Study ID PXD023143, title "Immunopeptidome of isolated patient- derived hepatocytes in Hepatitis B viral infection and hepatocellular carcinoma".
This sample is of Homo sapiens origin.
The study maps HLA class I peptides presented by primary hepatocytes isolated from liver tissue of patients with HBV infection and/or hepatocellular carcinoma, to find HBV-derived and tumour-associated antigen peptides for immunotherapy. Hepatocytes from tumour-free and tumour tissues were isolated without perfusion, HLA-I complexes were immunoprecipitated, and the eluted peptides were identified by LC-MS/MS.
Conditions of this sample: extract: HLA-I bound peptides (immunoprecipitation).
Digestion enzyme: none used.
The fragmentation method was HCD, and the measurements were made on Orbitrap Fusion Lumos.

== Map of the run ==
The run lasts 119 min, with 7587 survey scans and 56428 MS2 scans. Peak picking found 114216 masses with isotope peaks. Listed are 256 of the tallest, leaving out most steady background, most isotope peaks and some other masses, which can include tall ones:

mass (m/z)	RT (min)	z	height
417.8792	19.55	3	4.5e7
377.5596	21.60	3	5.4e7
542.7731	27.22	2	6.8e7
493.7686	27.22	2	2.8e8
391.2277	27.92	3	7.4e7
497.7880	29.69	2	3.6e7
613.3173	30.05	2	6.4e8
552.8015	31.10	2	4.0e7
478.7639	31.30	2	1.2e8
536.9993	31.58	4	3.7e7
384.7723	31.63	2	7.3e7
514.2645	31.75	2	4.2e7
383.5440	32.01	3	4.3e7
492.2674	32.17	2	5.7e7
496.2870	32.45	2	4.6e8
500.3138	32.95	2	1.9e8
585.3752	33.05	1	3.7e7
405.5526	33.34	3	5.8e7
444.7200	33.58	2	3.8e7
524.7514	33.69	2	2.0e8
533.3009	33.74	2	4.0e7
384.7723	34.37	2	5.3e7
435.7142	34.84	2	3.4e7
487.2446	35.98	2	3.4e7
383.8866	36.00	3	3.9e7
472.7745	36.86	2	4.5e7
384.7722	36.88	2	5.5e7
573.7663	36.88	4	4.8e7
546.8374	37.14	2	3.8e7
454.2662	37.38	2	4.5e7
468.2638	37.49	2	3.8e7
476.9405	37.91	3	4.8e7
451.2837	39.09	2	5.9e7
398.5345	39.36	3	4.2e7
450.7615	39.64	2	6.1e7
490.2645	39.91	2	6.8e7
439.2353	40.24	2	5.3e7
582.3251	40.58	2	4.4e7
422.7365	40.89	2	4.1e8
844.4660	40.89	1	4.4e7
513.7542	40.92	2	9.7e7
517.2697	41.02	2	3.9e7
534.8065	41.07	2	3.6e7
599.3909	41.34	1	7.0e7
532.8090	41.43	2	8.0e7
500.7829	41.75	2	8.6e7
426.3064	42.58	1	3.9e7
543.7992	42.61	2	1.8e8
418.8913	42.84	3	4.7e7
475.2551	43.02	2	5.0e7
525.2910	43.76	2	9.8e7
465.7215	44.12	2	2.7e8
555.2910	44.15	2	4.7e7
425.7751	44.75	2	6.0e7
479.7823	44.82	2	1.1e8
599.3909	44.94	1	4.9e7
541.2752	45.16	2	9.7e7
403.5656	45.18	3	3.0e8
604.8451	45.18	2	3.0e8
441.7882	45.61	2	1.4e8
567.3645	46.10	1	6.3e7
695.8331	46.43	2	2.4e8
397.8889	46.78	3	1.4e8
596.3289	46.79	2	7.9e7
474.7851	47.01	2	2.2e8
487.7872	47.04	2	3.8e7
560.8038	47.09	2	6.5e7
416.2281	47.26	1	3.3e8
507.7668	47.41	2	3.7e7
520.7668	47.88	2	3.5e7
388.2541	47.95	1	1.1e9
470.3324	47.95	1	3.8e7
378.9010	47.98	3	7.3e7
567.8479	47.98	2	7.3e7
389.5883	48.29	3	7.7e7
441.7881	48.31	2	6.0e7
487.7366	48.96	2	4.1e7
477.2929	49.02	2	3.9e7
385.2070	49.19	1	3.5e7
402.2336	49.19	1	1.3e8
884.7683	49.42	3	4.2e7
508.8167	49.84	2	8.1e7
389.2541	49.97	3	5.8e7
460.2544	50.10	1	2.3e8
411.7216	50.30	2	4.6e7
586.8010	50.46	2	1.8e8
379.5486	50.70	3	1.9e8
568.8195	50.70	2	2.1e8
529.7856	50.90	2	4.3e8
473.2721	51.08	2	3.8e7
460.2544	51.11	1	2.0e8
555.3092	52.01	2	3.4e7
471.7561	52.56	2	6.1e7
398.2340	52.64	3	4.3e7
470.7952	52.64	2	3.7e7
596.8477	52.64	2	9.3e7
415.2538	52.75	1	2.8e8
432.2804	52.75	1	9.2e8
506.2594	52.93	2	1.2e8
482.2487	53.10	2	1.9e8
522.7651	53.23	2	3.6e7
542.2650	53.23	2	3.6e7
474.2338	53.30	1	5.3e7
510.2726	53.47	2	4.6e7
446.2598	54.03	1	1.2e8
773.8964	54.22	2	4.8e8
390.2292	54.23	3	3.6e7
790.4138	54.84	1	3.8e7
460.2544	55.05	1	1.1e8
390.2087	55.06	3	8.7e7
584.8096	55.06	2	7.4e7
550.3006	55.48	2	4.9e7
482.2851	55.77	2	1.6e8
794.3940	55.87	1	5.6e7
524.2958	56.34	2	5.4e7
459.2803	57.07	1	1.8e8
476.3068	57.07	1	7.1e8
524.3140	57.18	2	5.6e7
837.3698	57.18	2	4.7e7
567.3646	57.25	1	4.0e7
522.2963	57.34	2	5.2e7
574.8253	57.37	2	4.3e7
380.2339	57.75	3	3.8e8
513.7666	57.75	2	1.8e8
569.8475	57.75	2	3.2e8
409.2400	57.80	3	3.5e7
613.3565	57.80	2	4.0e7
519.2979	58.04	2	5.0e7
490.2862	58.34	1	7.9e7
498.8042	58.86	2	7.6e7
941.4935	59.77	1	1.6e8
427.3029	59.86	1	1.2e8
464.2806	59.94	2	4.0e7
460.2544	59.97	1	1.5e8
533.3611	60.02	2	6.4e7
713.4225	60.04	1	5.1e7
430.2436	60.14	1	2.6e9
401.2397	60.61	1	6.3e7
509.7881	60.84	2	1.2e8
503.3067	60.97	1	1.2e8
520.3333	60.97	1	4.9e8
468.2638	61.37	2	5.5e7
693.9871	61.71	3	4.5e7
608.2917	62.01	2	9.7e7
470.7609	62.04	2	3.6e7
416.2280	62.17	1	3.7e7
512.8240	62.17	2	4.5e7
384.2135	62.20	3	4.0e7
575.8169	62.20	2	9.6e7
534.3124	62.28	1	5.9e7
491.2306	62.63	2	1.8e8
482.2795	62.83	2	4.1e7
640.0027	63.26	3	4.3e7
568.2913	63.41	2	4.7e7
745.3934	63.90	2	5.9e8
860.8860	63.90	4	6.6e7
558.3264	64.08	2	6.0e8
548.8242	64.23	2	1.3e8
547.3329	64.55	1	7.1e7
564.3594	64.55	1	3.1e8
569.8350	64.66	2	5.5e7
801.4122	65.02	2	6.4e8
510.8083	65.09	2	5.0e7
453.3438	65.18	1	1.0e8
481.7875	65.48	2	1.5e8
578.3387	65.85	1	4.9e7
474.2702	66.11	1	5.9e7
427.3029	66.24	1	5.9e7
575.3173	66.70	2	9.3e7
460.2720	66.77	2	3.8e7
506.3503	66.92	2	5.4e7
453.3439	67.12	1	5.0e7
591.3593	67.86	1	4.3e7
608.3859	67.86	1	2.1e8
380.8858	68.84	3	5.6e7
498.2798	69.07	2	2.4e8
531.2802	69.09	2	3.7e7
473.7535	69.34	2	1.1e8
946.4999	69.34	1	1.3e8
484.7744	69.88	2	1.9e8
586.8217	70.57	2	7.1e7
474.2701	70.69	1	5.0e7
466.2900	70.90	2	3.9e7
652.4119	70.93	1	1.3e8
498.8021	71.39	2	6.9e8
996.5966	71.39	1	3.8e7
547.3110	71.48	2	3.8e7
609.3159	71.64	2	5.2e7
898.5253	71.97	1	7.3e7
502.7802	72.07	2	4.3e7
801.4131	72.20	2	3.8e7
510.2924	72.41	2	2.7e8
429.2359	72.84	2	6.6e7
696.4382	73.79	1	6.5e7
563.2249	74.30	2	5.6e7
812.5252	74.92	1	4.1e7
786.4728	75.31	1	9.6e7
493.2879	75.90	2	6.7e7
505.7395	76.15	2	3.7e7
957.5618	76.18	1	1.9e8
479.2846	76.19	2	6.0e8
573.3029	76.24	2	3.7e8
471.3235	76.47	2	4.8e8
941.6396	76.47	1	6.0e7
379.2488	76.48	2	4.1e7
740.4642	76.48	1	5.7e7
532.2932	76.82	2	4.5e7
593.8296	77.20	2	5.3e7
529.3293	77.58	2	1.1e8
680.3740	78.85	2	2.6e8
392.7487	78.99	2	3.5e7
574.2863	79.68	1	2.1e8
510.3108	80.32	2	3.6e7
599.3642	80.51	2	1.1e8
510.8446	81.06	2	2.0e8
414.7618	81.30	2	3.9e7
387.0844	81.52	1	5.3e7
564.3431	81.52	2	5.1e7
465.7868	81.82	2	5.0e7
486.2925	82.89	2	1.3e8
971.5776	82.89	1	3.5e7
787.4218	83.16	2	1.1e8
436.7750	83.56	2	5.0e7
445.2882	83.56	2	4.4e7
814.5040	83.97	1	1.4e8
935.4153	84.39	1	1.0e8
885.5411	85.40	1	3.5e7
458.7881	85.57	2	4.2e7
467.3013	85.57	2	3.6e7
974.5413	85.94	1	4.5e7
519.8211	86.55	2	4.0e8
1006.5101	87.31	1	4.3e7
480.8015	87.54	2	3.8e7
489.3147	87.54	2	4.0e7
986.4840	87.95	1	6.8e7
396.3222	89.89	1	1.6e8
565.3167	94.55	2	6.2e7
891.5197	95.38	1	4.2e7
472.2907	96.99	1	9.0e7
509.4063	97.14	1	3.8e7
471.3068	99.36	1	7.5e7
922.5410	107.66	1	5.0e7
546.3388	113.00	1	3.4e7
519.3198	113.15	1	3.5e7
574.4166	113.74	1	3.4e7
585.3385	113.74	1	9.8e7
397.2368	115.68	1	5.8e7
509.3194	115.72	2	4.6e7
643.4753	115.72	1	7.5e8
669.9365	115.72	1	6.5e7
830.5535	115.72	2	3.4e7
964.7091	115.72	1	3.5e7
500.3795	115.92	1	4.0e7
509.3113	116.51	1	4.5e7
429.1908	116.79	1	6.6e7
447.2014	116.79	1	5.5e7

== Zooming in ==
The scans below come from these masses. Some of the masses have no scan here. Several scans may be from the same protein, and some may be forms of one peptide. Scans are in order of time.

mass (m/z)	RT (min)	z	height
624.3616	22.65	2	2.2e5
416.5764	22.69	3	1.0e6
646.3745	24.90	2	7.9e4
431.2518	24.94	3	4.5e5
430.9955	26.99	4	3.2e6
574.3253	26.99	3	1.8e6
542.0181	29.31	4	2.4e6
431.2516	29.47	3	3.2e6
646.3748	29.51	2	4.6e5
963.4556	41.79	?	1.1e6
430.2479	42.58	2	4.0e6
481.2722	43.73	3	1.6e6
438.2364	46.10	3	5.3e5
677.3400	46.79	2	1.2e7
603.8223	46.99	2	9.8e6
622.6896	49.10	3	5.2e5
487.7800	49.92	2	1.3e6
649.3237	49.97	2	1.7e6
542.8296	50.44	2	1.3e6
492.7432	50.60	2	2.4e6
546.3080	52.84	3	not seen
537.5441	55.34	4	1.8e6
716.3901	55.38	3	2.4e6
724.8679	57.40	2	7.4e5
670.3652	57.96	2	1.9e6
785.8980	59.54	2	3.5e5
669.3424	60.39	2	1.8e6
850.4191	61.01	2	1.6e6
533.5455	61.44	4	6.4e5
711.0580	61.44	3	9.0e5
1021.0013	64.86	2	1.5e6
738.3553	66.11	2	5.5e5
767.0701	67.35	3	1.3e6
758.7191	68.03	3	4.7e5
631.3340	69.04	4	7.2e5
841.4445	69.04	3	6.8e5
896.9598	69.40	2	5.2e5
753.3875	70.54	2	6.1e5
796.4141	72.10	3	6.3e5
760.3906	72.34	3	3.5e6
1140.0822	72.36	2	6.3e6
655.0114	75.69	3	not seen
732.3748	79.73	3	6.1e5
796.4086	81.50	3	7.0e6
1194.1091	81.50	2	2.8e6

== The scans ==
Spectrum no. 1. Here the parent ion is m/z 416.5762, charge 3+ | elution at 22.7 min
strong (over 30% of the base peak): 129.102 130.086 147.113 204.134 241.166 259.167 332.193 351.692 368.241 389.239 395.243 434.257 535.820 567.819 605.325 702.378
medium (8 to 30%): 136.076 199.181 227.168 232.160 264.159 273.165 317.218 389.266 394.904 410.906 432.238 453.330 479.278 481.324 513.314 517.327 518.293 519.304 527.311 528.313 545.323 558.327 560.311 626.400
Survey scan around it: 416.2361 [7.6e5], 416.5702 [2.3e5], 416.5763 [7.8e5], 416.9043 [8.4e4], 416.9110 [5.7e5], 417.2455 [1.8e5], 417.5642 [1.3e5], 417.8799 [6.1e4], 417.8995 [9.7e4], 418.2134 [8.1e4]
Possible identities:
  IIRDKGTM(+15.99)LGK	0.99
From: Carbamoyl-phosphate synthase [ammonia], mitochondrial (CPS1, P31327)
Labelled peaks:
y1-18	129.102
y1-17	130.086
y1	147.113
a2	199.181
y2	204.134
y3	317.218
parent-64^3+	395.243
y10-64^2+	535.820
y6-64	558.327
y10^2+	567.819
b5	626.400

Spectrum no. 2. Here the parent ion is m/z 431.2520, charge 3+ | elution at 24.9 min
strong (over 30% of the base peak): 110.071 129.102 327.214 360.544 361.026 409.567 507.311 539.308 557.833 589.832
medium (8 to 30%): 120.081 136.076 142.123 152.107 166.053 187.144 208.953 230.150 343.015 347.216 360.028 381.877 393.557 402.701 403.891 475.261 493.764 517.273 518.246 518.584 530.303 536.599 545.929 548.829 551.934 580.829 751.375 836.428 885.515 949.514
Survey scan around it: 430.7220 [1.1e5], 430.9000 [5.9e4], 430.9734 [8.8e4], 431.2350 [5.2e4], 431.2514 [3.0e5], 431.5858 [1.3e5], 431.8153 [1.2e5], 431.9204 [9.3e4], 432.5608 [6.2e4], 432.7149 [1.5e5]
Possible identities:
  LTKIIRDKGTM(+15.99)	0.95
From: Carbamoyl-phosphate synthase [ammonia], mitochondrial (CPS1, P31327)
Labelled peaks:
y1	166.053
a2	187.144
y10^3+	393.557
y8^2+	475.261
y9-64^2+	507.311
y9-18^2+	530.303
y9^2+	539.308
y10-64^2+	557.833
y10-18^2+	580.829
y10^2+	589.832
y7	836.428
y8-64	885.515
y8	949.514

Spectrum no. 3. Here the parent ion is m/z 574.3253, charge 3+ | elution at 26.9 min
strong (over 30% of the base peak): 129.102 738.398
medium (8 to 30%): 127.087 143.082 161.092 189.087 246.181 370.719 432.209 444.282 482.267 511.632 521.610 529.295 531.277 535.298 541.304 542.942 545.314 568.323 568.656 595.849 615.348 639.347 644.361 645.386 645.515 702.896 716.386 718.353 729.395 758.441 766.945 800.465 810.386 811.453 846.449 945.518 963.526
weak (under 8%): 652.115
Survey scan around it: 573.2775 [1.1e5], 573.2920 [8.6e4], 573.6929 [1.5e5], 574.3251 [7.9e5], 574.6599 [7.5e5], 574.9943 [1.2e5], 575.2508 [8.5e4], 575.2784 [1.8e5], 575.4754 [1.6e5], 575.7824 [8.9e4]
Possible identities:
  STKDVKVYGKGNPTKV	0.99
From: Carbamoyl-phosphate synthase [ammonia], mitochondrial (CPS1, P31327)
Labelled peaks:
a2	161.092
b2	189.087
y2	246.181
b7-18^2+	370.719
b4	432.209
y4	444.282
y9^2+	482.267
y14^3+	511.632
b5	531.277
y5-17	541.304
y15^3+	545.314
parent-18^3+	568.323
parent-17^3+	568.656
y11^2+	595.849
y6	615.348
b12^2+	639.347
y12^2+	645.386
y13^2+	702.896
b14-18^2+	729.395
b14^2+	738.398
b7	758.441
y14^2+	766.945
y8	800.465
y9-18	945.518
y9	963.526

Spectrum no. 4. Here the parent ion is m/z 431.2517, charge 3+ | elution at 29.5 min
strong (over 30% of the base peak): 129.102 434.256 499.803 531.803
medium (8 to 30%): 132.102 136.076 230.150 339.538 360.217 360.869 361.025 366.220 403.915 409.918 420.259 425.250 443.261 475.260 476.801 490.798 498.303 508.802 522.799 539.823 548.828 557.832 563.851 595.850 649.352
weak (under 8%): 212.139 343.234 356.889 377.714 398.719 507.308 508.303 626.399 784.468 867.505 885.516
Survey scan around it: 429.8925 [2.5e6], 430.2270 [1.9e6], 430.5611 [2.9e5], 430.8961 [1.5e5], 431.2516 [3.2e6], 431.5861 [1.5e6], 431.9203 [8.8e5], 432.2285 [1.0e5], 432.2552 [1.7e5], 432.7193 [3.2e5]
Possible identities:
  TKIIRDKGTM(+15.99)L	0.99
From: Carbamoyl-phosphate synthase [ammonia], mitochondrial (CPS1, P31327)
Labelled peaks:
y1	132.102
b2-18	212.139
b2	230.150
b3	343.234
parent-64^3+	409.918
parent-18^3+	425.250
y8-64^2+	443.261
y8^2+	475.260
b9-18^2+	498.303
y9-64^2+	499.803
b9^2+	507.308
y9-18^2+	522.799
y9^2+	531.803
y10-64^2+	563.851
y10^2+	595.850
y8-64	885.516

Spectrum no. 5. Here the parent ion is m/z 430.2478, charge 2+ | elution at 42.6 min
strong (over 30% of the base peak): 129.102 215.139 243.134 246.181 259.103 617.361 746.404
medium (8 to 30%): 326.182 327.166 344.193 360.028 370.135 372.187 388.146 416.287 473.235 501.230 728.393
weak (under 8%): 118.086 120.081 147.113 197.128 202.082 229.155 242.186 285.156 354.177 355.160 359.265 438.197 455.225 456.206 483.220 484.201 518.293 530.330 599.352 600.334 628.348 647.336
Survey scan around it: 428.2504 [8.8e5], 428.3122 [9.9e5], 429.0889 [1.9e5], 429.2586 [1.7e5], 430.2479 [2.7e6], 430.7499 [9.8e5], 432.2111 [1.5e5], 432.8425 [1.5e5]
Possible identities:
  LESNGIKV	0.99
From: Carbamoyl-phosphate synthase [ammonia], mitochondrial (CPS1, P31327)
Labelled peaks:
y1	118.086
int. SN	202.082
a2	215.139
y2-17	229.155
int. IK	242.186
b2	243.134
y2	246.181
int. SNG	259.103
int. NGI	285.156
y3	359.265
int. SNGI	372.187
int. ESNG	388.146
y4	416.287
a5	473.235
b5-18	483.220
b5-17	484.201
b5	501.230
y5	530.330
y6-18	599.352
y6-17	600.334
y6	617.361
y7-18	728.393
y7	746.404

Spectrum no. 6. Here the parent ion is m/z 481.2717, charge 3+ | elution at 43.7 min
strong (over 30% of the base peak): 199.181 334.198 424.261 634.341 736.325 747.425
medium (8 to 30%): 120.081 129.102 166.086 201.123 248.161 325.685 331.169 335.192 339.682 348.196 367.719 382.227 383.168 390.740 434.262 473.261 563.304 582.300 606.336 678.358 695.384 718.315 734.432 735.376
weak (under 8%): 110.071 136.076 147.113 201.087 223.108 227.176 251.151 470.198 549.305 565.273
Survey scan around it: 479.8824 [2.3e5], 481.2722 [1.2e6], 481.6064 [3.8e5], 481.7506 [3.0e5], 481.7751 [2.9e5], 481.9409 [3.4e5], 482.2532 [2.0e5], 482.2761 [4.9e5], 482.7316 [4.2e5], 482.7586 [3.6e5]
Possible identities:
  PNKQNLIAEVSTK	0.98
From: Carbamoyl-phosphate synthase [ammonia], mitochondrial (CPS1, P31327)
Labelled peaks:
y1-18	129.102
y1	147.113
y2	248.161
y3	335.192
b6-17^2+	339.682
b6^2+	348.196
y4	434.262
y5	563.304
b5-17	565.273
b5	582.300
y6	634.341
b6-17	678.358
b6	695.384
y7	747.425

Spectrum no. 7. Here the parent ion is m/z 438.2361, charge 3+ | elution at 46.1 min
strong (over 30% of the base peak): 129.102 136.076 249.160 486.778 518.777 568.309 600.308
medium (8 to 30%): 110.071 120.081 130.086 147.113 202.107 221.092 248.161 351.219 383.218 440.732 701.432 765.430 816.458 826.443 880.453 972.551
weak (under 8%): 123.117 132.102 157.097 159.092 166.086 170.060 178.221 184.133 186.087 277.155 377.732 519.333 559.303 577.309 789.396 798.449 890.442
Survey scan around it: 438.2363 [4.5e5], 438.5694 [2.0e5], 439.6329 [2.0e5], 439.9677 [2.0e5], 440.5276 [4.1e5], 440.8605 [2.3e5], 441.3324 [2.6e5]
Possible identities:
  IYGVDTRM(+15.99)LTK	0.99
From: Carbamoyl-phosphate synthase [ammonia], mitochondrial (CPS1, P31327)
Labelled peaks:
y1-18	129.102
y1-17	130.086
Imm-Y	136.076
y1	147.113
int. GV	157.097
int. YG	221.092
y2	248.161
a2	249.160
b2	277.155
y6-64^2+	351.219
y6^2+	383.218
y7^2+	440.732
y9-64^2+	486.778
y9^2+	518.777
y10-64^2+	568.309
y10^2+	600.308
y6-64	701.432
y6	765.430
y7-64	816.458
y7	880.453
y9-64	972.551

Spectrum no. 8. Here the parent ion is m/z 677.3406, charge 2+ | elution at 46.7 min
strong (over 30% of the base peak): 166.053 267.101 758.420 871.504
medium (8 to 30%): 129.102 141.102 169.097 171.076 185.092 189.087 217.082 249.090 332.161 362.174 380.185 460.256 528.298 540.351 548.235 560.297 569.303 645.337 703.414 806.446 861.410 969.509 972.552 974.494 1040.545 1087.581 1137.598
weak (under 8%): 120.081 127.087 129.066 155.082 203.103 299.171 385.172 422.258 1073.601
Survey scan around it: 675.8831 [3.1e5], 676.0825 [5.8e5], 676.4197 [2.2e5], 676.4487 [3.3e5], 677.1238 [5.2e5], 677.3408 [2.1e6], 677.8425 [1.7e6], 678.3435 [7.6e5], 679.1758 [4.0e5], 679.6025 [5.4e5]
Possible identities:
  TDPAYKGQILTM(+15.99)	0.99
From: Carbamoyl-phosphate synthase [ammonia], mitochondrial (CPS1, P31327)
Labelled peaks:
int. PA-28	141.102
y1	166.053
int. PA	169.097
a2	189.087
y2-64	203.103
b2	217.082
y2-18	249.090
y2	267.101
int. GQI	299.171
int. PAY	332.161
y3-18	362.174
y3	380.185
b4	385.172
int. PAYK	460.256
b5	548.235
y10-18^2+	560.297
y10^2+	569.303
parent-64^2+	645.337
y7	806.446
b8	861.410
y8	969.509
b9	974.494
y9	1040.545
y10-64	1073.601
b10	1087.581
y10	1137.598

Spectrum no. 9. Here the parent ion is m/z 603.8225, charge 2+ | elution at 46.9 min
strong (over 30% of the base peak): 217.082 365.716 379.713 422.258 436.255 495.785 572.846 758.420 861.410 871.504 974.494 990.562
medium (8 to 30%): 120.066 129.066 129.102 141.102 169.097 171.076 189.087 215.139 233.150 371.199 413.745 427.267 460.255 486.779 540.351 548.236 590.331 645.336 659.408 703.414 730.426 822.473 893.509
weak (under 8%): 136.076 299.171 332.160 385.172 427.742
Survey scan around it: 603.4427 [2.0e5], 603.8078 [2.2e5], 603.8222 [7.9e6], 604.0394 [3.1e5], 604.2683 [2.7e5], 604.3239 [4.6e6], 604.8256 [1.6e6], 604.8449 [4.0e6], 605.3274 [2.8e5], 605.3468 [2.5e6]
Compared with scan 8, this peptide measures about 147.04 Da lighter. Recurring here: scan 8's b2, b4, b5, b8 and b9. Shifted by that mass: that scan's y2 to 120.066 (y1 here), y3 to 233.150 (y2 here), y7 to 659.408 (y6 here), y8 to 822.473 (y7 here), y9 to 893.509 (y8 here).
Possible identities:
  TDPAYKGQILT	0.99
From: Carbamoyl-phosphate synthase [ammonia], mitochondrial (CPS1, P31327)
Labelled peaks:
y1	120.066
Imm-Y	136.076
a2	189.087
y2-18	215.139
b2	217.082
y2	233.150
int. GQI	299.171
int. PAY	332.160
b4	385.172
int. KGQI	427.267
int. PAYK	460.255
y9-18^2+	486.779
y9^2+	495.785
b5	548.236
int. PAYKGQ	645.336
y6	659.408
y7	822.473
b8	861.410
y8	893.509
b9	974.494
y9	990.562

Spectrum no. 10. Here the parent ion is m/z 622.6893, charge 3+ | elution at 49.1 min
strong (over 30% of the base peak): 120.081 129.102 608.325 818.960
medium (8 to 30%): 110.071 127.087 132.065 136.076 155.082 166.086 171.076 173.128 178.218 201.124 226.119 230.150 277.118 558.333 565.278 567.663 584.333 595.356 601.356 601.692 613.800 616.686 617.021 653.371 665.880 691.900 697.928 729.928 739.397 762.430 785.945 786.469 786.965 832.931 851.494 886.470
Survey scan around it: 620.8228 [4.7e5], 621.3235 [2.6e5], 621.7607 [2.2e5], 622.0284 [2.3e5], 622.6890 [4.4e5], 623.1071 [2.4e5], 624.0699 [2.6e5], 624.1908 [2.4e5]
Possible identities:
  TKIIRDKGTM(+15.99)LGKIEF	0.90
From: Carbamoyl-phosphate synthase [ammonia], mitochondrial (CPS1, P31327)
Labelled peaks:
Imm-F	120.081
y1	166.086
b2	230.150
y2-18	277.118
parent-64^3+	601.356
parent-64^3+ M+1	601.692
parent-18^3+	616.686
parent-18^3+ M+1	617.021
b12^2+	665.880
b13^2+	729.928
b14^2+	786.469
y14-64^2+	786.965
y14^2+	818.960

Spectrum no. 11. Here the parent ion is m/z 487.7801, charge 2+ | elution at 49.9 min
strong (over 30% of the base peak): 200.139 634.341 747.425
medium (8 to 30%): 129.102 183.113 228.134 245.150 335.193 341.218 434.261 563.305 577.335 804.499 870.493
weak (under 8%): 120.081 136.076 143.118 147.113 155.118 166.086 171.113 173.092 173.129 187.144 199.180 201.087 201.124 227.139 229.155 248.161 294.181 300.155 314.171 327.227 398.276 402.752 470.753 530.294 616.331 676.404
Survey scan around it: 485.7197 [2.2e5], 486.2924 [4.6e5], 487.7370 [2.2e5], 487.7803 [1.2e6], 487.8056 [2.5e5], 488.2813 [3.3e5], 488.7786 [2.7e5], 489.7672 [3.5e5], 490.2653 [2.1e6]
Relative to scan 6, this peptide measures about 467.25 Da lighter. Shared peaks include that scan's y1, y2, y3, y4, y5, y6 and y7. Shifted by that mass: that scan's b6 to 228.134 (b2 here).
Possible identities:
  NLIAEVSTK	0.99
From: Carbamoyl-phosphate synthase [ammonia], mitochondrial (CPS1, P31327)
Labelled peaks:
y1-18	129.102
y1	147.113
int. AE-28	173.092
a2	200.139
int. AE	201.087
b2	228.134
y2	248.161
int. AEV	300.155
int. IAE	314.171
y3	335.193
b3	341.218
y4	434.261
y5	563.305
y6-18	616.331
y6	634.341
y7	747.425

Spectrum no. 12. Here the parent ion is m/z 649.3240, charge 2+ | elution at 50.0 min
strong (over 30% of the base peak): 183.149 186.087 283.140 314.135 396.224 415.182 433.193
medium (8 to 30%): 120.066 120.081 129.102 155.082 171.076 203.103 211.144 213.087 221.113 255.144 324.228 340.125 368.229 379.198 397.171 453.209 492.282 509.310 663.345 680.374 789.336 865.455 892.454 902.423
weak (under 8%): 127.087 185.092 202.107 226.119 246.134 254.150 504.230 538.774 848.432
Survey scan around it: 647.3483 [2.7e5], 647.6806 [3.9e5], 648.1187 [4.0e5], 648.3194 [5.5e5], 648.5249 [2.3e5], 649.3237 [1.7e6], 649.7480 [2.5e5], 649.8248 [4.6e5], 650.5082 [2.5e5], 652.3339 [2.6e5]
Possible identities:
  ANPIIGNGGAPDTT	0.99
From: Carbamoyl-phosphate synthase [ammonia], mitochondrial (CPS1, P31327)
Labelled peaks:
y1	120.066
int. PI-28	183.149
int. PD-28	185.092
b2	186.087
y2-18	203.103
int. PI	211.144
int. PD	213.087
y2	221.113
int. GAP	226.119
a3	255.144
b3	283.140
int. PDT	314.135
int. PII	324.228
a4	368.229
b4-17	379.198
b4	396.224
y4-18	415.182
y4	433.193
b5-17	492.282
y5	504.230
b5	509.310
b7-17	663.345
b7	680.374
y9	789.336
b10-17	848.432
b10	865.455
y10	902.423

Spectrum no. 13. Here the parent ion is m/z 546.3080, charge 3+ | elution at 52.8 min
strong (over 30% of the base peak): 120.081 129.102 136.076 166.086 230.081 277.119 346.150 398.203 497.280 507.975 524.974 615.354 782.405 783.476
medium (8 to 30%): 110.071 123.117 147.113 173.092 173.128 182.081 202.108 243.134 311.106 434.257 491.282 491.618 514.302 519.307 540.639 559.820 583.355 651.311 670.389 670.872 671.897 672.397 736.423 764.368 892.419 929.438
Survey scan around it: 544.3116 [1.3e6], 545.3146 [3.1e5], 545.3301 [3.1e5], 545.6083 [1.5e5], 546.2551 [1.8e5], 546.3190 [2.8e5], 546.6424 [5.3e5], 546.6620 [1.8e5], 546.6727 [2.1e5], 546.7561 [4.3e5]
Relative to scan 10, this peptide measures about 229.14 Da lighter. Recurring here: that scan's y1. Shifted by that mass, divided by the ion's charge: that scan's b13^2+ to 615.354 (b11^2+ here), b14^2+ to 671.897 (b12^2+ here).
Possible identities:
  IIRDKGTM(+15.99)LGKIEF	0.60
  other	0.40
From: Carbamoyl-phosphate synthase [ammonia], mitochondrial (CPS1, P31327), if the peptide is right
Labelled peaks:
Imm-F	120.081
y1	166.086
y2-18	277.119
parent-64^3+	524.974
parent-17^3+	540.639
b11^2+	615.354
b12^2+	671.897
b12^2+ M+1	672.397
b13^2+	736.423

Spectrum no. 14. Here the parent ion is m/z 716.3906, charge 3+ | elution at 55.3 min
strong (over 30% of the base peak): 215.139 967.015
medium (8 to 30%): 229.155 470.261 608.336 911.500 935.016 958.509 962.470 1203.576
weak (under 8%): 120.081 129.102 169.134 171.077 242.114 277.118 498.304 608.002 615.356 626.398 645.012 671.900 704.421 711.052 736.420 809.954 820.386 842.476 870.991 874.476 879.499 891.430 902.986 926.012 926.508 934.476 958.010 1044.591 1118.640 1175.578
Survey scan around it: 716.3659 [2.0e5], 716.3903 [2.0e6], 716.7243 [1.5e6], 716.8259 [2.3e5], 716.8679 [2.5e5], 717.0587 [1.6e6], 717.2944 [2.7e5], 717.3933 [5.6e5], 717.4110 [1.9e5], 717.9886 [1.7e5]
Possible identities:
  IIRDKGTM(+15.99)LGKIEFEGQPV	0.99
From: Carbamoyl-phosphate synthase [ammonia], mitochondrial (CPS1, P31327)
Labelled peaks:
Imm-F	120.081
y2	215.139
int. EF	277.118
b4	498.304
b11^2+	615.356
b5	626.398
b12^2+	671.900
b13^2+	736.420
b14^2+	809.954
b15^2+	874.476
b16^2+	902.986
b17-18^2+	958.010
b17-17^2+	958.509
b17^2+	967.015
b9	1044.591

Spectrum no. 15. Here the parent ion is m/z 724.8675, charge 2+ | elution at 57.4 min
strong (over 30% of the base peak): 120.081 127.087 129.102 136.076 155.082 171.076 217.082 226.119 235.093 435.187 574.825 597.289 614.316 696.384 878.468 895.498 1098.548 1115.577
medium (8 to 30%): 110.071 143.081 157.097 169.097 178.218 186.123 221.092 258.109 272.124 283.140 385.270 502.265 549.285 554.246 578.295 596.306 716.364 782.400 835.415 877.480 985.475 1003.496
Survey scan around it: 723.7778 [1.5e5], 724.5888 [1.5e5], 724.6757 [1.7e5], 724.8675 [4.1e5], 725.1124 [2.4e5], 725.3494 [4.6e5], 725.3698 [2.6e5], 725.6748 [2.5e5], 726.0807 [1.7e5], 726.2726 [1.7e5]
Possible identities:
  QEEKVPAIYGVDT	0.99
From: Carbamoyl-phosphate synthase [ammonia], mitochondrial (CPS1, P31327)
Labelled peaks:
int. GV-28	129.102
Imm-Y	136.076
int. GV	157.097
int. PA	169.097
y2-18	217.082
int. YG	221.092
y2	235.093
b2	258.109
int. GVD	272.124
int. YGVD	435.187
int. PAIYG	502.265
b10-18^2+	549.285
y5	554.246
b5-17	597.289
b5	614.316
parent-17^2+	716.364
b7	782.400
y8	835.415
b8-18	877.480
b8-17	878.468
b8	895.498
b10-17	1098.548
b10	1115.577

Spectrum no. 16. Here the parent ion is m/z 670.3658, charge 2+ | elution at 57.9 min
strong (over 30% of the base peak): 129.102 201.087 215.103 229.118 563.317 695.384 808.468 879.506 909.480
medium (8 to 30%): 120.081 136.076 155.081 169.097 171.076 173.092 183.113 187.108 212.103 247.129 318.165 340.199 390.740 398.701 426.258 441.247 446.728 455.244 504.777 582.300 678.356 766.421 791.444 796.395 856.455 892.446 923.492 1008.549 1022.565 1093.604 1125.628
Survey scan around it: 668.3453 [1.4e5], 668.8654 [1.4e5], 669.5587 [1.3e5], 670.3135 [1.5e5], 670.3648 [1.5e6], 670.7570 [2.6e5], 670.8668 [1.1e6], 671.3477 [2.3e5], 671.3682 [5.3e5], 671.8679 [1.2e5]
Possible identities:
  VDPNKQNLIAEV	0.90
From: Carbamoyl-phosphate synthase [ammonia], mitochondrial (CPS1, P31327)
Labelled peaks:
int. AE-28	173.092
a2	187.108
int. AE	201.087
int. PN	212.103
b2	215.103
y2-18	229.118
y2	247.129
y3	318.165
int. PNK	340.199
b7^2+	398.701
b8-17^2+	446.728
b8^2+	455.244
y10^2+	563.317
int. PNKQN	582.300
int. PNKQNL	695.384
b7	796.395
b8-17	892.446
b8	909.480
b9	1022.565
b10	1093.604
y10	1125.628

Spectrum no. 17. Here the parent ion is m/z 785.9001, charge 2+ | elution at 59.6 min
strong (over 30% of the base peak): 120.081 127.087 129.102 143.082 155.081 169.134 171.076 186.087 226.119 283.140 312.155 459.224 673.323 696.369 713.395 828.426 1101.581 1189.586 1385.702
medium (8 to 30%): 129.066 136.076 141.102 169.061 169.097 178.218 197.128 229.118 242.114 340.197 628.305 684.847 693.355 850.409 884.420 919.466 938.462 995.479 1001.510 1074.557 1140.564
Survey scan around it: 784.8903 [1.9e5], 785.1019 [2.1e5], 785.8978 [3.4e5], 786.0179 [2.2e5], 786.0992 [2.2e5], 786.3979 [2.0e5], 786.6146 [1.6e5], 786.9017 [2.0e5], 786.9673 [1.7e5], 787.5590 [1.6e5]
Possible identities:
  GQPVDFVDPNKQNL	0.90
From: Carbamoyl-phosphate synthase [ammonia], mitochondrial (CPS1, P31327)
Labelled peaks:
Imm-F	120.081
b2-17	169.061
b2	186.087
y2-17	229.118
b3	283.140
int. PVD	312.155
int. PNK	340.197
int. PVDF	459.224
int. PVDFVD	673.323
y12-17^2+	684.847
y12^2+	693.355
y6-17	696.369
y6	713.395
y7	828.426
y9	1074.557
y10	1189.586
y12	1385.702

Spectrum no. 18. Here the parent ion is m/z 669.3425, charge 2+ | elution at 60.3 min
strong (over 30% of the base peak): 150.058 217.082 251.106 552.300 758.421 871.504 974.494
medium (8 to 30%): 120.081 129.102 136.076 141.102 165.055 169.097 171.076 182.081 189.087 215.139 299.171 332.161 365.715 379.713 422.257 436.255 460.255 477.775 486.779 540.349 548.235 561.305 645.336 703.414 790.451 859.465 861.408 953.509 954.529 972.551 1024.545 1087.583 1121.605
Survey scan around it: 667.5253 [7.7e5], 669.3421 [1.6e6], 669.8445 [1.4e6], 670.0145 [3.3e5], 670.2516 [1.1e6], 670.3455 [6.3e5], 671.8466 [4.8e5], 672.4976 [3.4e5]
Compared with scan 8, the neutral mass is about 16.00 Da lighter. Shared peaks include that scan's b2, b5, b8, b9 and b10. Moved by the same mass: that scan's y1 to 150.058, y2 to 251.106, y7 to 790.451, y8 to 953.509, y9 to 1024.545.
Possible identities:
  TDPAYKGQILTM	0.99
From: Carbamoyl-phosphate synthase [ammonia], mitochondrial (CPS1, P31327)
Labelled peaks:
Imm-Y	136.076
int. PA-28	141.102
y1	150.058
int. PA	169.097
a2	189.087
int. LT	215.139
b2	217.082
y2	251.106
int. GQI	299.171
int. PAY	332.161
int. PAYK	460.255
b5	548.235
y10-18^2+	552.300
y10^2+	561.305
int. PAYKGQ	645.336
y7	790.451
b8	861.408
y8	953.509
b9	974.494
y9	1024.545
b10	1087.583
y10	1121.605

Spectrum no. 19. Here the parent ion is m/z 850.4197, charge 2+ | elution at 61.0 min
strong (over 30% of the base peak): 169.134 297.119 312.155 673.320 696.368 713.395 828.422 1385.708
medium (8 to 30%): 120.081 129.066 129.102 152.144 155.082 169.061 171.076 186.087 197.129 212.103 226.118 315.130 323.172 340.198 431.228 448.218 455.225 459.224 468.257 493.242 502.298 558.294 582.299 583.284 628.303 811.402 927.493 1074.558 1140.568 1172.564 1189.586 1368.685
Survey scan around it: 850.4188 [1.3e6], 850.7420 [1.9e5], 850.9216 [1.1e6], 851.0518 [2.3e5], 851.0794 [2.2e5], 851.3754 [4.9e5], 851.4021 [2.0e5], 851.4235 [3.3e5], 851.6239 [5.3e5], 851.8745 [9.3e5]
Against scan 17, this peptide measures about 129.04 Da heavier. The peaks in common include scan 17's y6, y7, y9, y10 and y12. Moved by the same mass: that scan's b2 to 315.130 (b3 here).
Possible identities:
  EGQPVDFVDPNKQNL	0.99
From: Carbamoyl-phosphate synthase [ammonia], mitochondrial (CPS1, P31327)
Labelled peaks:
Imm-F	120.081
b2-18	169.061
int. PV-28	169.134
int. GQ	186.087
int. PV	197.129
int. PN	212.103
int. QP	226.118
b3-18	297.119
int. PVD	312.155
b3	315.130
int. PNK	340.198
int. DPNK	455.225
int. PVDF	459.224
int. PNKQ	468.257
b5-18	493.242
y4	502.298
int. PVDFV	558.294
int. PNKQN	582.299
int. PVDFVD	673.320
y6-17	696.368
y6	713.395
y7-17	811.402
y7	828.422
y8	927.493
y9	1074.558
y10-17	1172.564
y10	1189.586
y12-17	1368.685
y12	1385.708

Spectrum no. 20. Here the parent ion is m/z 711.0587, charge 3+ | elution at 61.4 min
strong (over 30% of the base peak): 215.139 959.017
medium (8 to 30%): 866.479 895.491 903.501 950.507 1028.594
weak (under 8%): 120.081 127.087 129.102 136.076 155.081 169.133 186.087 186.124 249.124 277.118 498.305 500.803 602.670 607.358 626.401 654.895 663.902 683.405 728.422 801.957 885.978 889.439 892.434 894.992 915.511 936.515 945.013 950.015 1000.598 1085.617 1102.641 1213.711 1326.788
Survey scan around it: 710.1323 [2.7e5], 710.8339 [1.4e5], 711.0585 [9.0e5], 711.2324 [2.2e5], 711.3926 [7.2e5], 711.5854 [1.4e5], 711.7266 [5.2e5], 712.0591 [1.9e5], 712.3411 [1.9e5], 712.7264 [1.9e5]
Against scan 14, the neutral mass is about 16.00 Da lighter. The peaks in common include scan 14's b4, b5 and y2. Moved by the same mass, divided by the ion's charge: scan 14's b9 to 1028.594, b11^2+ to 607.358, b12^2+ to 663.902, b13^2+ to 728.422, b14^2+ to 801.957.
Possible identities:
  IIRDKGTMLGKIEFEGQPV	0.99
From: Carbamoyl-phosphate synthase [ammonia], mitochondrial (CPS1, P31327)
Labelled peaks:
Imm-F	120.081
int. GQ	186.087
int. KG	186.124
y2	215.139
int. EF-28	249.124
int. EF	277.118
b4	498.305
b11^2+	607.358
b5	626.401
b12-18^2+	654.895
b12^2+	663.902
b13^2+	728.422
b14^2+	801.957
b15^2+	866.479
b16-18^2+	885.978
b16^2+	894.992
b16^2+ M+1	895.491
b8	915.511
b17-18^2+	950.015
b17-17^2+	950.507
b17^2+	959.017
a9	1000.598
b9	1028.594
b10	1085.617
b11	1213.711
b12	1326.788

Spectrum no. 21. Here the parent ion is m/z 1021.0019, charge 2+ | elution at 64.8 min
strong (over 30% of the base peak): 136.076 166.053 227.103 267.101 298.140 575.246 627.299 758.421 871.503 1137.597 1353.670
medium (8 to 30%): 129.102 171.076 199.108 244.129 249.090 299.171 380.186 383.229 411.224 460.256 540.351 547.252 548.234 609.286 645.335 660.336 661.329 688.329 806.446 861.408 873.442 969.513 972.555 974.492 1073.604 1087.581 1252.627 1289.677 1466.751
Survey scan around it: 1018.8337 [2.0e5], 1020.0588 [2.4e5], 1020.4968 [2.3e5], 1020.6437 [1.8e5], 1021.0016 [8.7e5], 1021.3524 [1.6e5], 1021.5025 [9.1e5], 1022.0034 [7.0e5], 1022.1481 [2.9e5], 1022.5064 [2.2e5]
Against scan 8, the neutral mass is about 687.32 Da heavier. Recurring here: that scan's y1, y2, y3, y7, y8 and y10.
Possible identities:
  GGYPEAITDPAYKGQILTM(+15.99)	0.99
From: Carbamoyl-phosphate synthase [ammonia], mitochondrial (CPS1, P31327)
Labelled peaks:
Imm-Y	136.076
y1	166.053
int. PE-28	199.108
int. PE	227.103
y2-18	249.090
y2	267.101
int. PEA	298.140
int. GQI	299.171
y3	380.186
int. PEAI	411.224
int. PAYK	460.256
a6	547.252
b6	575.246
int. PEAITD	627.299
int. PAYKGQ	645.335
y6-18	660.336
y6-17	661.329
b7	688.329
y7	806.446
y16-18^2+	873.442
y8	969.513
y10-64	1073.604
y10	1137.597
y11	1252.627
y12-64	1289.677
y12	1353.670
y13	1466.751

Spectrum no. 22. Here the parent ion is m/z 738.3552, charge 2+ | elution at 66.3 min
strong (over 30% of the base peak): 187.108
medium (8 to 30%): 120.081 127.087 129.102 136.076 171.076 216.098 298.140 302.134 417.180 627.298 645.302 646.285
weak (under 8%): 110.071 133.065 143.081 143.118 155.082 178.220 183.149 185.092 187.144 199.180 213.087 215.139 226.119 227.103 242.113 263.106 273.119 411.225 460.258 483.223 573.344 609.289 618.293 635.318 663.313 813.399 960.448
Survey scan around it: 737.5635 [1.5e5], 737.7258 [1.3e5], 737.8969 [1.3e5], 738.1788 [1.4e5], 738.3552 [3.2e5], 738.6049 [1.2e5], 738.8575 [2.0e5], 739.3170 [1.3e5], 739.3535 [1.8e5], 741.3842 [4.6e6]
Possible identities:
  NTGLGGYPEAITDPA	0.90
From: Carbamoyl-phosphate synthase [ammonia], mitochondrial (CPS1, P31327)
Labelled peaks:
Imm-Y	136.076
int. DP-28	185.092
y2	187.108
int. IT-28	187.144
int. DP	213.087
int. IT	215.139
b2	216.098
int. PE	227.103
b3	273.119
int. PEA	298.140
y3	302.134
int. PEAI	411.225
b6-17	483.223
int. PEAITD	627.298
a7	635.318
b7-18	645.302
b7-17	646.285
b7	663.313
y8	813.399
b10	960.448

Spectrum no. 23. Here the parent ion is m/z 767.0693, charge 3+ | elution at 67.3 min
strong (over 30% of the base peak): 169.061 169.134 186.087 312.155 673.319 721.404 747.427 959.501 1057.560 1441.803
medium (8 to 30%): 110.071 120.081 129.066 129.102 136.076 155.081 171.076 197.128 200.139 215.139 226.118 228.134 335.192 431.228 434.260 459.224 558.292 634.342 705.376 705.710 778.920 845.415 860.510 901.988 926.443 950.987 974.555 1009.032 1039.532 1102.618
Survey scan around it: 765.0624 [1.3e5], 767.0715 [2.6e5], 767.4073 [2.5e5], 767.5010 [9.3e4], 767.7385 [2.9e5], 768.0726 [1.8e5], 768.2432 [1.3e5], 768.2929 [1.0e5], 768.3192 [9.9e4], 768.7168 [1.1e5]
Against scan 17, the neutral mass is about 728.40 Da heavier. The peaks in common include that scan's b2. Moved by the same mass, divided by the ion's charge: scan 17's y6 to 1441.803 (y13 here), y12^2+ to 1057.560 (y19^2+ here).
Possible identities:
  GQPVDFVDPNKQNLIAEVSTK	0.99
From: Carbamoyl-phosphate synthase [ammonia], mitochondrial (CPS1, P31327)
Labelled peaks:
Imm-F	120.081
y1-18	129.102
b2-17	169.061
int. PV-28	169.134
b2	186.087
int. PV	197.128
int. NL-28	200.139
int. QP	226.118
int. NL	228.134
int. PVD	312.155
y3	335.192
y4	434.260
int. PVDF	459.224
int. PVDFV	558.292
y6	634.342
int. PVDFVD	673.319
y19^3+	705.376
y19^3+ M+1	705.710
y13^2+	721.404
y7	747.427
y14^2+	778.920
y8	860.510
y16^2+	901.988
y17-17^2+	950.987
y17^2+	959.501
y9	974.555
y18^2+	1009.032
y19^2+	1057.560
y10	1102.618
y13	1441.803

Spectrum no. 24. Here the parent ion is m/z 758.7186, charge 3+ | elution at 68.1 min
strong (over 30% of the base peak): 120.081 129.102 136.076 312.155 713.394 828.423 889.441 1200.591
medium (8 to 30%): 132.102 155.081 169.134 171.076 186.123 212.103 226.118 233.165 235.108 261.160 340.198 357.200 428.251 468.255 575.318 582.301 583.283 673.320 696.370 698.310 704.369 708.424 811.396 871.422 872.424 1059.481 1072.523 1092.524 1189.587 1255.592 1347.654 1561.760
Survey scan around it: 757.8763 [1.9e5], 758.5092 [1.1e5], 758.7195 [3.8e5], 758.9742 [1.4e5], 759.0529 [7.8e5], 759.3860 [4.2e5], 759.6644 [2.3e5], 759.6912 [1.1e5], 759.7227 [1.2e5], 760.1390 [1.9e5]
Against scan 19, this peptide measures about 574.31 Da heavier. Recurring here: that scan's y6, y7 and y10. Moved by the same mass: that scan's b3 to 889.441 (b8 here).
Possible identities:
  GKIEFEGQPVDFVDPNKQNL	0.99
From: Carbamoyl-phosphate synthase [ammonia], mitochondrial (CPS1, P31327)
Labelled peaks:
Imm-F	120.081
y1	132.102
b2	186.123
int. PN	212.103
int. QP	226.118
int. PVD	312.155
int. PNK	340.198
y6^2+	357.200
b4	428.251
int. PNKQ	468.255
b5	575.318
int. PNKQN	582.301
int. PVDFVD	673.320
y6-17	696.370
b6	704.369
y6	713.394
y7-17	811.396
y7	828.423
b8-18	871.422
b8-17	872.424
b8	889.441
y10	1189.587
b11	1200.591
b12	1347.654
b14	1561.760

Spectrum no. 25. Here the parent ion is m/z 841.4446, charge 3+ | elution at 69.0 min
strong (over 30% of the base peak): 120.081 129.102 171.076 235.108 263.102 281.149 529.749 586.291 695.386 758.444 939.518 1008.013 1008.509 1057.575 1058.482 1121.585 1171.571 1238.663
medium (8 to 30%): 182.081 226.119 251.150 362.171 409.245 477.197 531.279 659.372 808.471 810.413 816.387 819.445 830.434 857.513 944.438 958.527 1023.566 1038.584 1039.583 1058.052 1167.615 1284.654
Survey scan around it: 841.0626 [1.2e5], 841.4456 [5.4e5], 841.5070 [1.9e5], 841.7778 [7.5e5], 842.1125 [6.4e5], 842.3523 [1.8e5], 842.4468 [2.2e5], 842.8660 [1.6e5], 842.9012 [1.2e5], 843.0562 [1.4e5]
Possible identities:
  DFVDPNKQNLIAEVSTKDVKVY	0.99
From: Carbamoyl-phosphate synthase [ammonia], mitochondrial (CPS1, P31327)
Labelled peaks:
Imm-F	120.081
y1	182.081
a2	235.108
b2	263.102
y2	281.149
b3	362.171
y3	409.245
b4	477.197
b9^2+	529.749
b10^2+	586.291
int. PNKQNL	695.386
b7	816.387
y8	939.518
b8	944.438
b18^2+	1008.013
b18^2+ M+1	1008.509
y18^2+	1023.566
y9	1038.584
y9 M+1	1039.583
b9	1058.482
b20^2+	1121.585
y10	1167.615
b10	1171.571
y11	1238.663
b11	1284.654

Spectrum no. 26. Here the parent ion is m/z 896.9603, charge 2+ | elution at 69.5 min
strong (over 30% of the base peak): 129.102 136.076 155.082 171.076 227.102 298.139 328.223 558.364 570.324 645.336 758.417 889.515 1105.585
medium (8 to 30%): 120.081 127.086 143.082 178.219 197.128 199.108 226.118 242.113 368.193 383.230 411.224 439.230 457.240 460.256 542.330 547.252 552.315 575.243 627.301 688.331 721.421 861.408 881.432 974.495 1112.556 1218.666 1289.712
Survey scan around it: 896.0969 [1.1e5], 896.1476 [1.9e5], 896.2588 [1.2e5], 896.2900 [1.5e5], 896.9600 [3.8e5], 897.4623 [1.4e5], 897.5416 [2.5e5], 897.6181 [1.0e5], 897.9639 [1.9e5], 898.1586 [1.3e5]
Relative to scan 21, this peptide measures about 248.08 Da lighter. The peaks in common include that scan's b6 and b7. Shifted by that mass: that scan's y7 to 558.364 (y5 here), y8 to 721.421 (y6 here), y10 to 889.515 (y8 here), y12 to 1105.585 (y10 here), y13 to 1218.666 (y11 here).
Possible identities:
  GGYPEAITDPAYKGQIL	0.90
From: Carbamoyl-phosphate synthase [ammonia], mitochondrial (CPS1, P31327)
Labelled peaks:
Imm-Y	136.076
int. PEA	298.139
int. PEAI	411.224
int. PAYK	460.256
a6	547.252
y5	558.364
b6	575.243
int. PEAITD	627.301
int. PAYKGQ	645.336
b7	688.331
y6	721.421
y14^2+	758.417
y8	889.515
y10	1105.585
y11	1218.666
y12	1289.712

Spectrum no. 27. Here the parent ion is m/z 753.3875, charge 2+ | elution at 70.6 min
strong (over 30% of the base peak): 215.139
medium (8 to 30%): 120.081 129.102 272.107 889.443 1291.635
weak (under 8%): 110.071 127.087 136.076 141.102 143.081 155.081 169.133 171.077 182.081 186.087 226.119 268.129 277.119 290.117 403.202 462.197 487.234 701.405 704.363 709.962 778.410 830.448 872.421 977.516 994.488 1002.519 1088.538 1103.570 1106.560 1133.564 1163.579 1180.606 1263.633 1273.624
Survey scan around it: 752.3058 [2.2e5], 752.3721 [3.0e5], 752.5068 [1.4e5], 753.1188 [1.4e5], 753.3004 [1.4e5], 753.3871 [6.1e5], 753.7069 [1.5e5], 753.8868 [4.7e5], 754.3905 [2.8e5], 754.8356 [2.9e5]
Compared with scan 20, this peptide measures about 625.39 Da lighter. Shared peaks include that scan's y2. Moved by the same mass: scan 20's b8 to 290.117 (b3 here), b9 to 403.202 (b4 here), b12 to 701.405 (b7 here).
Possible identities:
  GTMLGKIEFEGQPV	0.99
From: Carbamoyl-phosphate synthase [ammonia], mitochondrial (CPS1, P31327)
Labelled peaks:
Imm-F	120.081
int. GQ	186.087
y2	215.139
int. QP	226.119
b3-18	272.107
int. EF	277.119
b3	290.117
b4	403.202
int. FEGQ	462.197
b7	701.405
b8	830.448
b9	977.516
b10-18	1088.538
y10	1103.570
b10	1106.560
b11	1163.579
b12-18	1273.624
b12	1291.635

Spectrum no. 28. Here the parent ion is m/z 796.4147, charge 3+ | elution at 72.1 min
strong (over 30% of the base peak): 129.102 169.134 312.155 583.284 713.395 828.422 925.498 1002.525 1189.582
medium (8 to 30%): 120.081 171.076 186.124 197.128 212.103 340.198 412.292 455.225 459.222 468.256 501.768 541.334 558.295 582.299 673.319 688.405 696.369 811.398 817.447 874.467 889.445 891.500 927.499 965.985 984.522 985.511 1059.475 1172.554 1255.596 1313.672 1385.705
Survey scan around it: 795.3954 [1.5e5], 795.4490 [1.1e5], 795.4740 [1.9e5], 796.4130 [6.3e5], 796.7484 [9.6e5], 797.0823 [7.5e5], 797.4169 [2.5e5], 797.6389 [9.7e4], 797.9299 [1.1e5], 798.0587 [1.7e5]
Compared with scan 24, the neutral mass is about 113.09 Da heavier. Shared peaks include scan 24's y6, y7 and y10. Moved by the same mass: scan 24's b4 to 541.334 (b5 here), b5 to 688.405 (b6 here), b6 to 817.447 (b7 here), b8 to 1002.525 (b9 here), b11 to 1313.672 (b12 here).
Possible identities:
  LGKIEFEGQPVDFVDPNKQNL	0.99
From: Carbamoyl-phosphate synthase [ammonia], mitochondrial (CPS1, P31327)
Labelled peaks:
Imm-F	120.081
int. PV-28	169.134
int. GK	186.124
int. PV	197.128
int. PN	212.103
int. PVD	312.155
int. PNK	340.198
b4	412.292
int. DPNK	455.225
int. PVDF	459.222
int. PNKQ	468.256
b9^2+	501.768
b5	541.334
int. PVDFV	558.295
int. PNKQN	582.299
int. PVDFVD	673.319
b6	688.405
y6-17	696.369
y6	713.395
y7-17	811.398
b7	817.447
y7	828.422
b8	874.467
y8	927.499
b9-18	984.522
b9	1002.525
y10-17	1172.554
y10	1189.582
b12	1313.672
y12	1385.705

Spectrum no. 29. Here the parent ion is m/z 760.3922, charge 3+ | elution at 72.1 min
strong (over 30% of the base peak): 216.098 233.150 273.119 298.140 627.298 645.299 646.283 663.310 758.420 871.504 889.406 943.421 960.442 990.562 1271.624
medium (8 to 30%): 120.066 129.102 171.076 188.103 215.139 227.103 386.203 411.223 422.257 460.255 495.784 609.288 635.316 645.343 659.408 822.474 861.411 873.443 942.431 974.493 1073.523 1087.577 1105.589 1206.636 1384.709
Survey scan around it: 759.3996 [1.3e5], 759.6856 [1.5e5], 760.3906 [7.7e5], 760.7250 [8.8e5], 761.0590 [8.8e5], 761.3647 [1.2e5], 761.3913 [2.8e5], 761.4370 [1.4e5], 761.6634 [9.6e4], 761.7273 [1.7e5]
Compared with scan 22, this peptide measures about 803.46 Da heavier. Recurring here: scan 22's b2, b3, b7 and b10. Shifted by that mass: scan 22's y2 to 990.562 (y9 here), y3 to 1105.589 (y10 here).
Possible identities:
  NTGLGGYPEAITDPAYKGQILT	0.99
From: Carbamoyl-phosphate synthase [ammonia], mitochondrial (CPS1, P31327)
Labelled peaks:
y1	120.066
a2	188.103
y2-18	215.139
b2	216.098
int. PE	227.103
y2	233.150
b3	273.119
int. PEA	298.140
b4	386.203
int. PEAI	411.223
int. PAYK	460.255
y9^2+	495.784
int. PEAITD	627.298
a7	635.316
b7-18	645.299
b7-17	646.283
y6	659.408
b7	663.310
y7	822.474
a9	861.411
b9	889.406
b10-18	942.431
b10-17	943.421
b10	960.442
y9	990.562
b11	1073.523
y10-18	1087.577
y10	1105.589
y11	1206.636

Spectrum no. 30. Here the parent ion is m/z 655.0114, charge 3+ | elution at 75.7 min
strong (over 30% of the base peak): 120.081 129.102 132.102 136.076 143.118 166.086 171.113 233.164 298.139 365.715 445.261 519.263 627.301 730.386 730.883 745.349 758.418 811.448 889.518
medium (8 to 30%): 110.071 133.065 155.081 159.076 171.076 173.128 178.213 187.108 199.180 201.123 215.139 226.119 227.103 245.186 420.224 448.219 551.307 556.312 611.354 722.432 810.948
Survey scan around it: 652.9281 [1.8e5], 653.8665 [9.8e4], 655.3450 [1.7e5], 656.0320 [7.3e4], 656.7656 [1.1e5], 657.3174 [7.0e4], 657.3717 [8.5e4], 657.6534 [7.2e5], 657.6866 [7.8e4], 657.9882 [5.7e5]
Possible identities:
  GLGGYPEAITDPAYKGQIL	0.90
From: Carbamoyl-phosphate synthase [ammonia], mitochondrial (CPS1, P31327)
Labelled peaks:
y1	132.102
Imm-Y	136.076
a2	143.118
b2	171.113
y2	245.186
int. PEA	298.139
a5	420.224
y8^2+	445.261
b5	448.219
int. PEAITD	627.301
b8	745.349
y8	889.518

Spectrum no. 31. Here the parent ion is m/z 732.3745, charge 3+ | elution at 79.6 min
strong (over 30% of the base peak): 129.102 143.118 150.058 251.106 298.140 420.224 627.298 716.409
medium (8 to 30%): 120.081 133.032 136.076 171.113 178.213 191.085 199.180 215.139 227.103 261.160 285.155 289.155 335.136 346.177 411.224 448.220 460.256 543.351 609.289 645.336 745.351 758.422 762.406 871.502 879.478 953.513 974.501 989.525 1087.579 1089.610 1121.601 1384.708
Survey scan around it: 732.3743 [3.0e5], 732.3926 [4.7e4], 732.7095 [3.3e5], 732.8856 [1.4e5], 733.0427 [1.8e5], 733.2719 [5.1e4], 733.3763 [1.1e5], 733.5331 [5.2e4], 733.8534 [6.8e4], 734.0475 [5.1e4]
Compared with scan 30, the neutral mass is about 232.09 Da heavier. Shared peaks include that scan's b2, b5 and b8. Shifted by that mass: scan 30's y8 to 1121.601 (y10 here).
Possible identities:
  GLGGYPEAITDPAYKGQILTM	0.90
From: Carbamoyl-phosphate synthase [ammonia], mitochondrial (CPS1, P31327)
Labelled peaks:
Imm-Y	136.076
a2	143.118
y1	150.058
b2	171.113
y2	251.106
b4	285.155
int. PEA	298.140
y3-18	346.177
int. PEAI	411.224
a5	420.224
b5	448.220
int. PAYK	460.256
int. PEAITD	627.298
int. PAYKGQ	645.336
b8	745.351
y8	953.513
y10	1121.601

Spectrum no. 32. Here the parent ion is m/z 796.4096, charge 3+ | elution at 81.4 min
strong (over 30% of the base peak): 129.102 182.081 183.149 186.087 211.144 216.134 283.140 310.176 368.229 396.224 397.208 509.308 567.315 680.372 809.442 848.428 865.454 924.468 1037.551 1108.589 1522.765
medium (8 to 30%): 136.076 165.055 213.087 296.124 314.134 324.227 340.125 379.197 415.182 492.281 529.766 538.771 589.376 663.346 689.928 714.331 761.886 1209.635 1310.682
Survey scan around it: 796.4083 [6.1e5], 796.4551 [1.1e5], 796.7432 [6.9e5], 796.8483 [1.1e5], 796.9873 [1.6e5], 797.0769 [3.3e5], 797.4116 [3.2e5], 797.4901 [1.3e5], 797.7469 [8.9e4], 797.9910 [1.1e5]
Against scan 12, this peptide measures about 1089.57 Da heavier. Shared peaks include scan 12's b2, b3, b4, b5, b7 and b10. Moved by the same mass: scan 12's y1 to 1209.635 (y11 here), y2 to 1310.682 (y12 here), y4 to 1522.765 (y14 here).
Possible identities:
  ANPIIGNGGAPDTTALDELGLSKY	0.99
From: Carbamoyl-phosphate synthase [ammonia], mitochondrial (CPS1, P31327)
Labelled peaks:
Imm-Y	136.076
y1	182.081
int. PI-28	183.149
b2	186.087
int. PI	211.144
int. PD	213.087
int. SK	216.134
b3	283.140
int. PDT-18	296.124
y2	310.176
int. PDT	314.134
int. PII	324.227
a4	368.229
b4-17	379.197
b4	396.224
y3	397.208
int. PDTT	415.182
b5-17	492.281
b5	509.308
y5	567.315
b7-17	663.346
b7	680.372
y14^2+	761.886
y7	809.442
b10-17	848.428
b10	865.454
y8	924.468
y9	1037.551
y10	1108.589
y11	1209.635
y12	1310.682
y14	1522.765

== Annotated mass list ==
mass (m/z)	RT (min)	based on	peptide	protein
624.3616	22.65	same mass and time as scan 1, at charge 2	IIRDKGTM(+15.99)LGK	CPS1
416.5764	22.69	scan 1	IIRDKGTM(+15.99)LGK	CPS1
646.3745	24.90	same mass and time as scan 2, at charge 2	LTKIIRDKGTM(+15.99)	CPS1
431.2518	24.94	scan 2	LTKIIRDKGTM(+15.99)	CPS1
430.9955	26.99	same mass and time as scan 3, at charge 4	STKDVKVYGKGNPTKV	CPS1
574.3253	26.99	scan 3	STKDVKVYGKGNPTKV	CPS1
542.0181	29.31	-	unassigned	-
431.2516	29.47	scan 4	TKIIRDKGTM(+15.99)L	CPS1
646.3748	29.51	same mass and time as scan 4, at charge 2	TKIIRDKGTM(+15.99)L	CPS1
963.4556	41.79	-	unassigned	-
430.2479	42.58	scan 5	LESNGIKV	CPS1
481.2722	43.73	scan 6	PNKQNLIAEVSTK	CPS1
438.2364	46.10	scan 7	IYGVDTRM(+15.99)LTK	CPS1
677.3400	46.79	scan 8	TDPAYKGQILTM(+15.99)	CPS1
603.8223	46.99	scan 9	TDPAYKGQILT	CPS1
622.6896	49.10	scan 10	TKIIRDKGTM(+15.99)LGKIEF	CPS1
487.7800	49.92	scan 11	NLIAEVSTK	CPS1
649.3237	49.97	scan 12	ANPIIGNGGAPDTT	CPS1
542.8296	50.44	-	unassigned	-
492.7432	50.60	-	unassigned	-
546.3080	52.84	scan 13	IIRDKGTM(+15.99)LGKIEF (uncertain)	CPS1, if the peptide is right
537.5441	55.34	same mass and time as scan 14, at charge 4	IIRDKGTM(+15.99)LGKIEFEGQPV	CPS1
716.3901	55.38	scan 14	IIRDKGTM(+15.99)LGKIEFEGQPV	CPS1
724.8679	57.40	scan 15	QEEKVPAIYGVDT	CPS1
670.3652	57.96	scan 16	VDPNKQNLIAEV	CPS1
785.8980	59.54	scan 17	GQPVDFVDPNKQNL	CPS1
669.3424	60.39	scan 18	TDPAYKGQILTM	CPS1
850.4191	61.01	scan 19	EGQPVDFVDPNKQNL	CPS1
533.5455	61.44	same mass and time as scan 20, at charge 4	IIRDKGTMLGKIEFEGQPV	CPS1
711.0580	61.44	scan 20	IIRDKGTMLGKIEFEGQPV	CPS1
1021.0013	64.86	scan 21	GGYPEAITDPAYKGQILTM(+15.99)	CPS1
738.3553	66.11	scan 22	NTGLGGYPEAITDPA	CPS1
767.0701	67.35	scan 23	GQPVDFVDPNKQNLIAEVSTK	CPS1
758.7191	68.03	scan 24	GKIEFEGQPVDFVDPNKQNL	CPS1
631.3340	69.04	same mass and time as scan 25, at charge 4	DFVDPNKQNLIAEVSTKDVKVY	CPS1
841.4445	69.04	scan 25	DFVDPNKQNLIAEVSTKDVKVY	CPS1
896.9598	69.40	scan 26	GGYPEAITDPAYKGQIL	CPS1
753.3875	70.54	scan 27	GTMLGKIEFEGQPV	CPS1
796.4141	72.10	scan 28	LGKIEFEGQPVDFVDPNKQNL	CPS1
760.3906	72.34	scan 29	NTGLGGYPEAITDPAYKGQILT	CPS1
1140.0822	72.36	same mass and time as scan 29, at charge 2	NTGLGGYPEAITDPAYKGQILT	CPS1
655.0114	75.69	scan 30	GLGGYPEAITDPAYKGQIL	CPS1
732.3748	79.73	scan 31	GLGGYPEAITDPAYKGQILTM	CPS1
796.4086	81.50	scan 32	ANPIIGNGGAPDTTALDELGLSKY	CPS1
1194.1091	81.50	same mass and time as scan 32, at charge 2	ANPIIGNGGAPDTTALDELGLSKY	CPS1

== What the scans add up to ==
- Scans 1, 2, 3, 4, 5, 6, 7, 8, 9, 10, 11, 12, 14, 15, 16, 17, 18, 19, 20, 21, 22, 23, 24, 25, 26, 27, 28, 29, 30, 31 and 32: 29 peptides of Carbamoyl-phosphate synthase [ammonia], mitochondrial (CPS1, P31327). These scans cover residues 74-128 and 154-220 of its 1500 residues. Scan 13 may belong here too.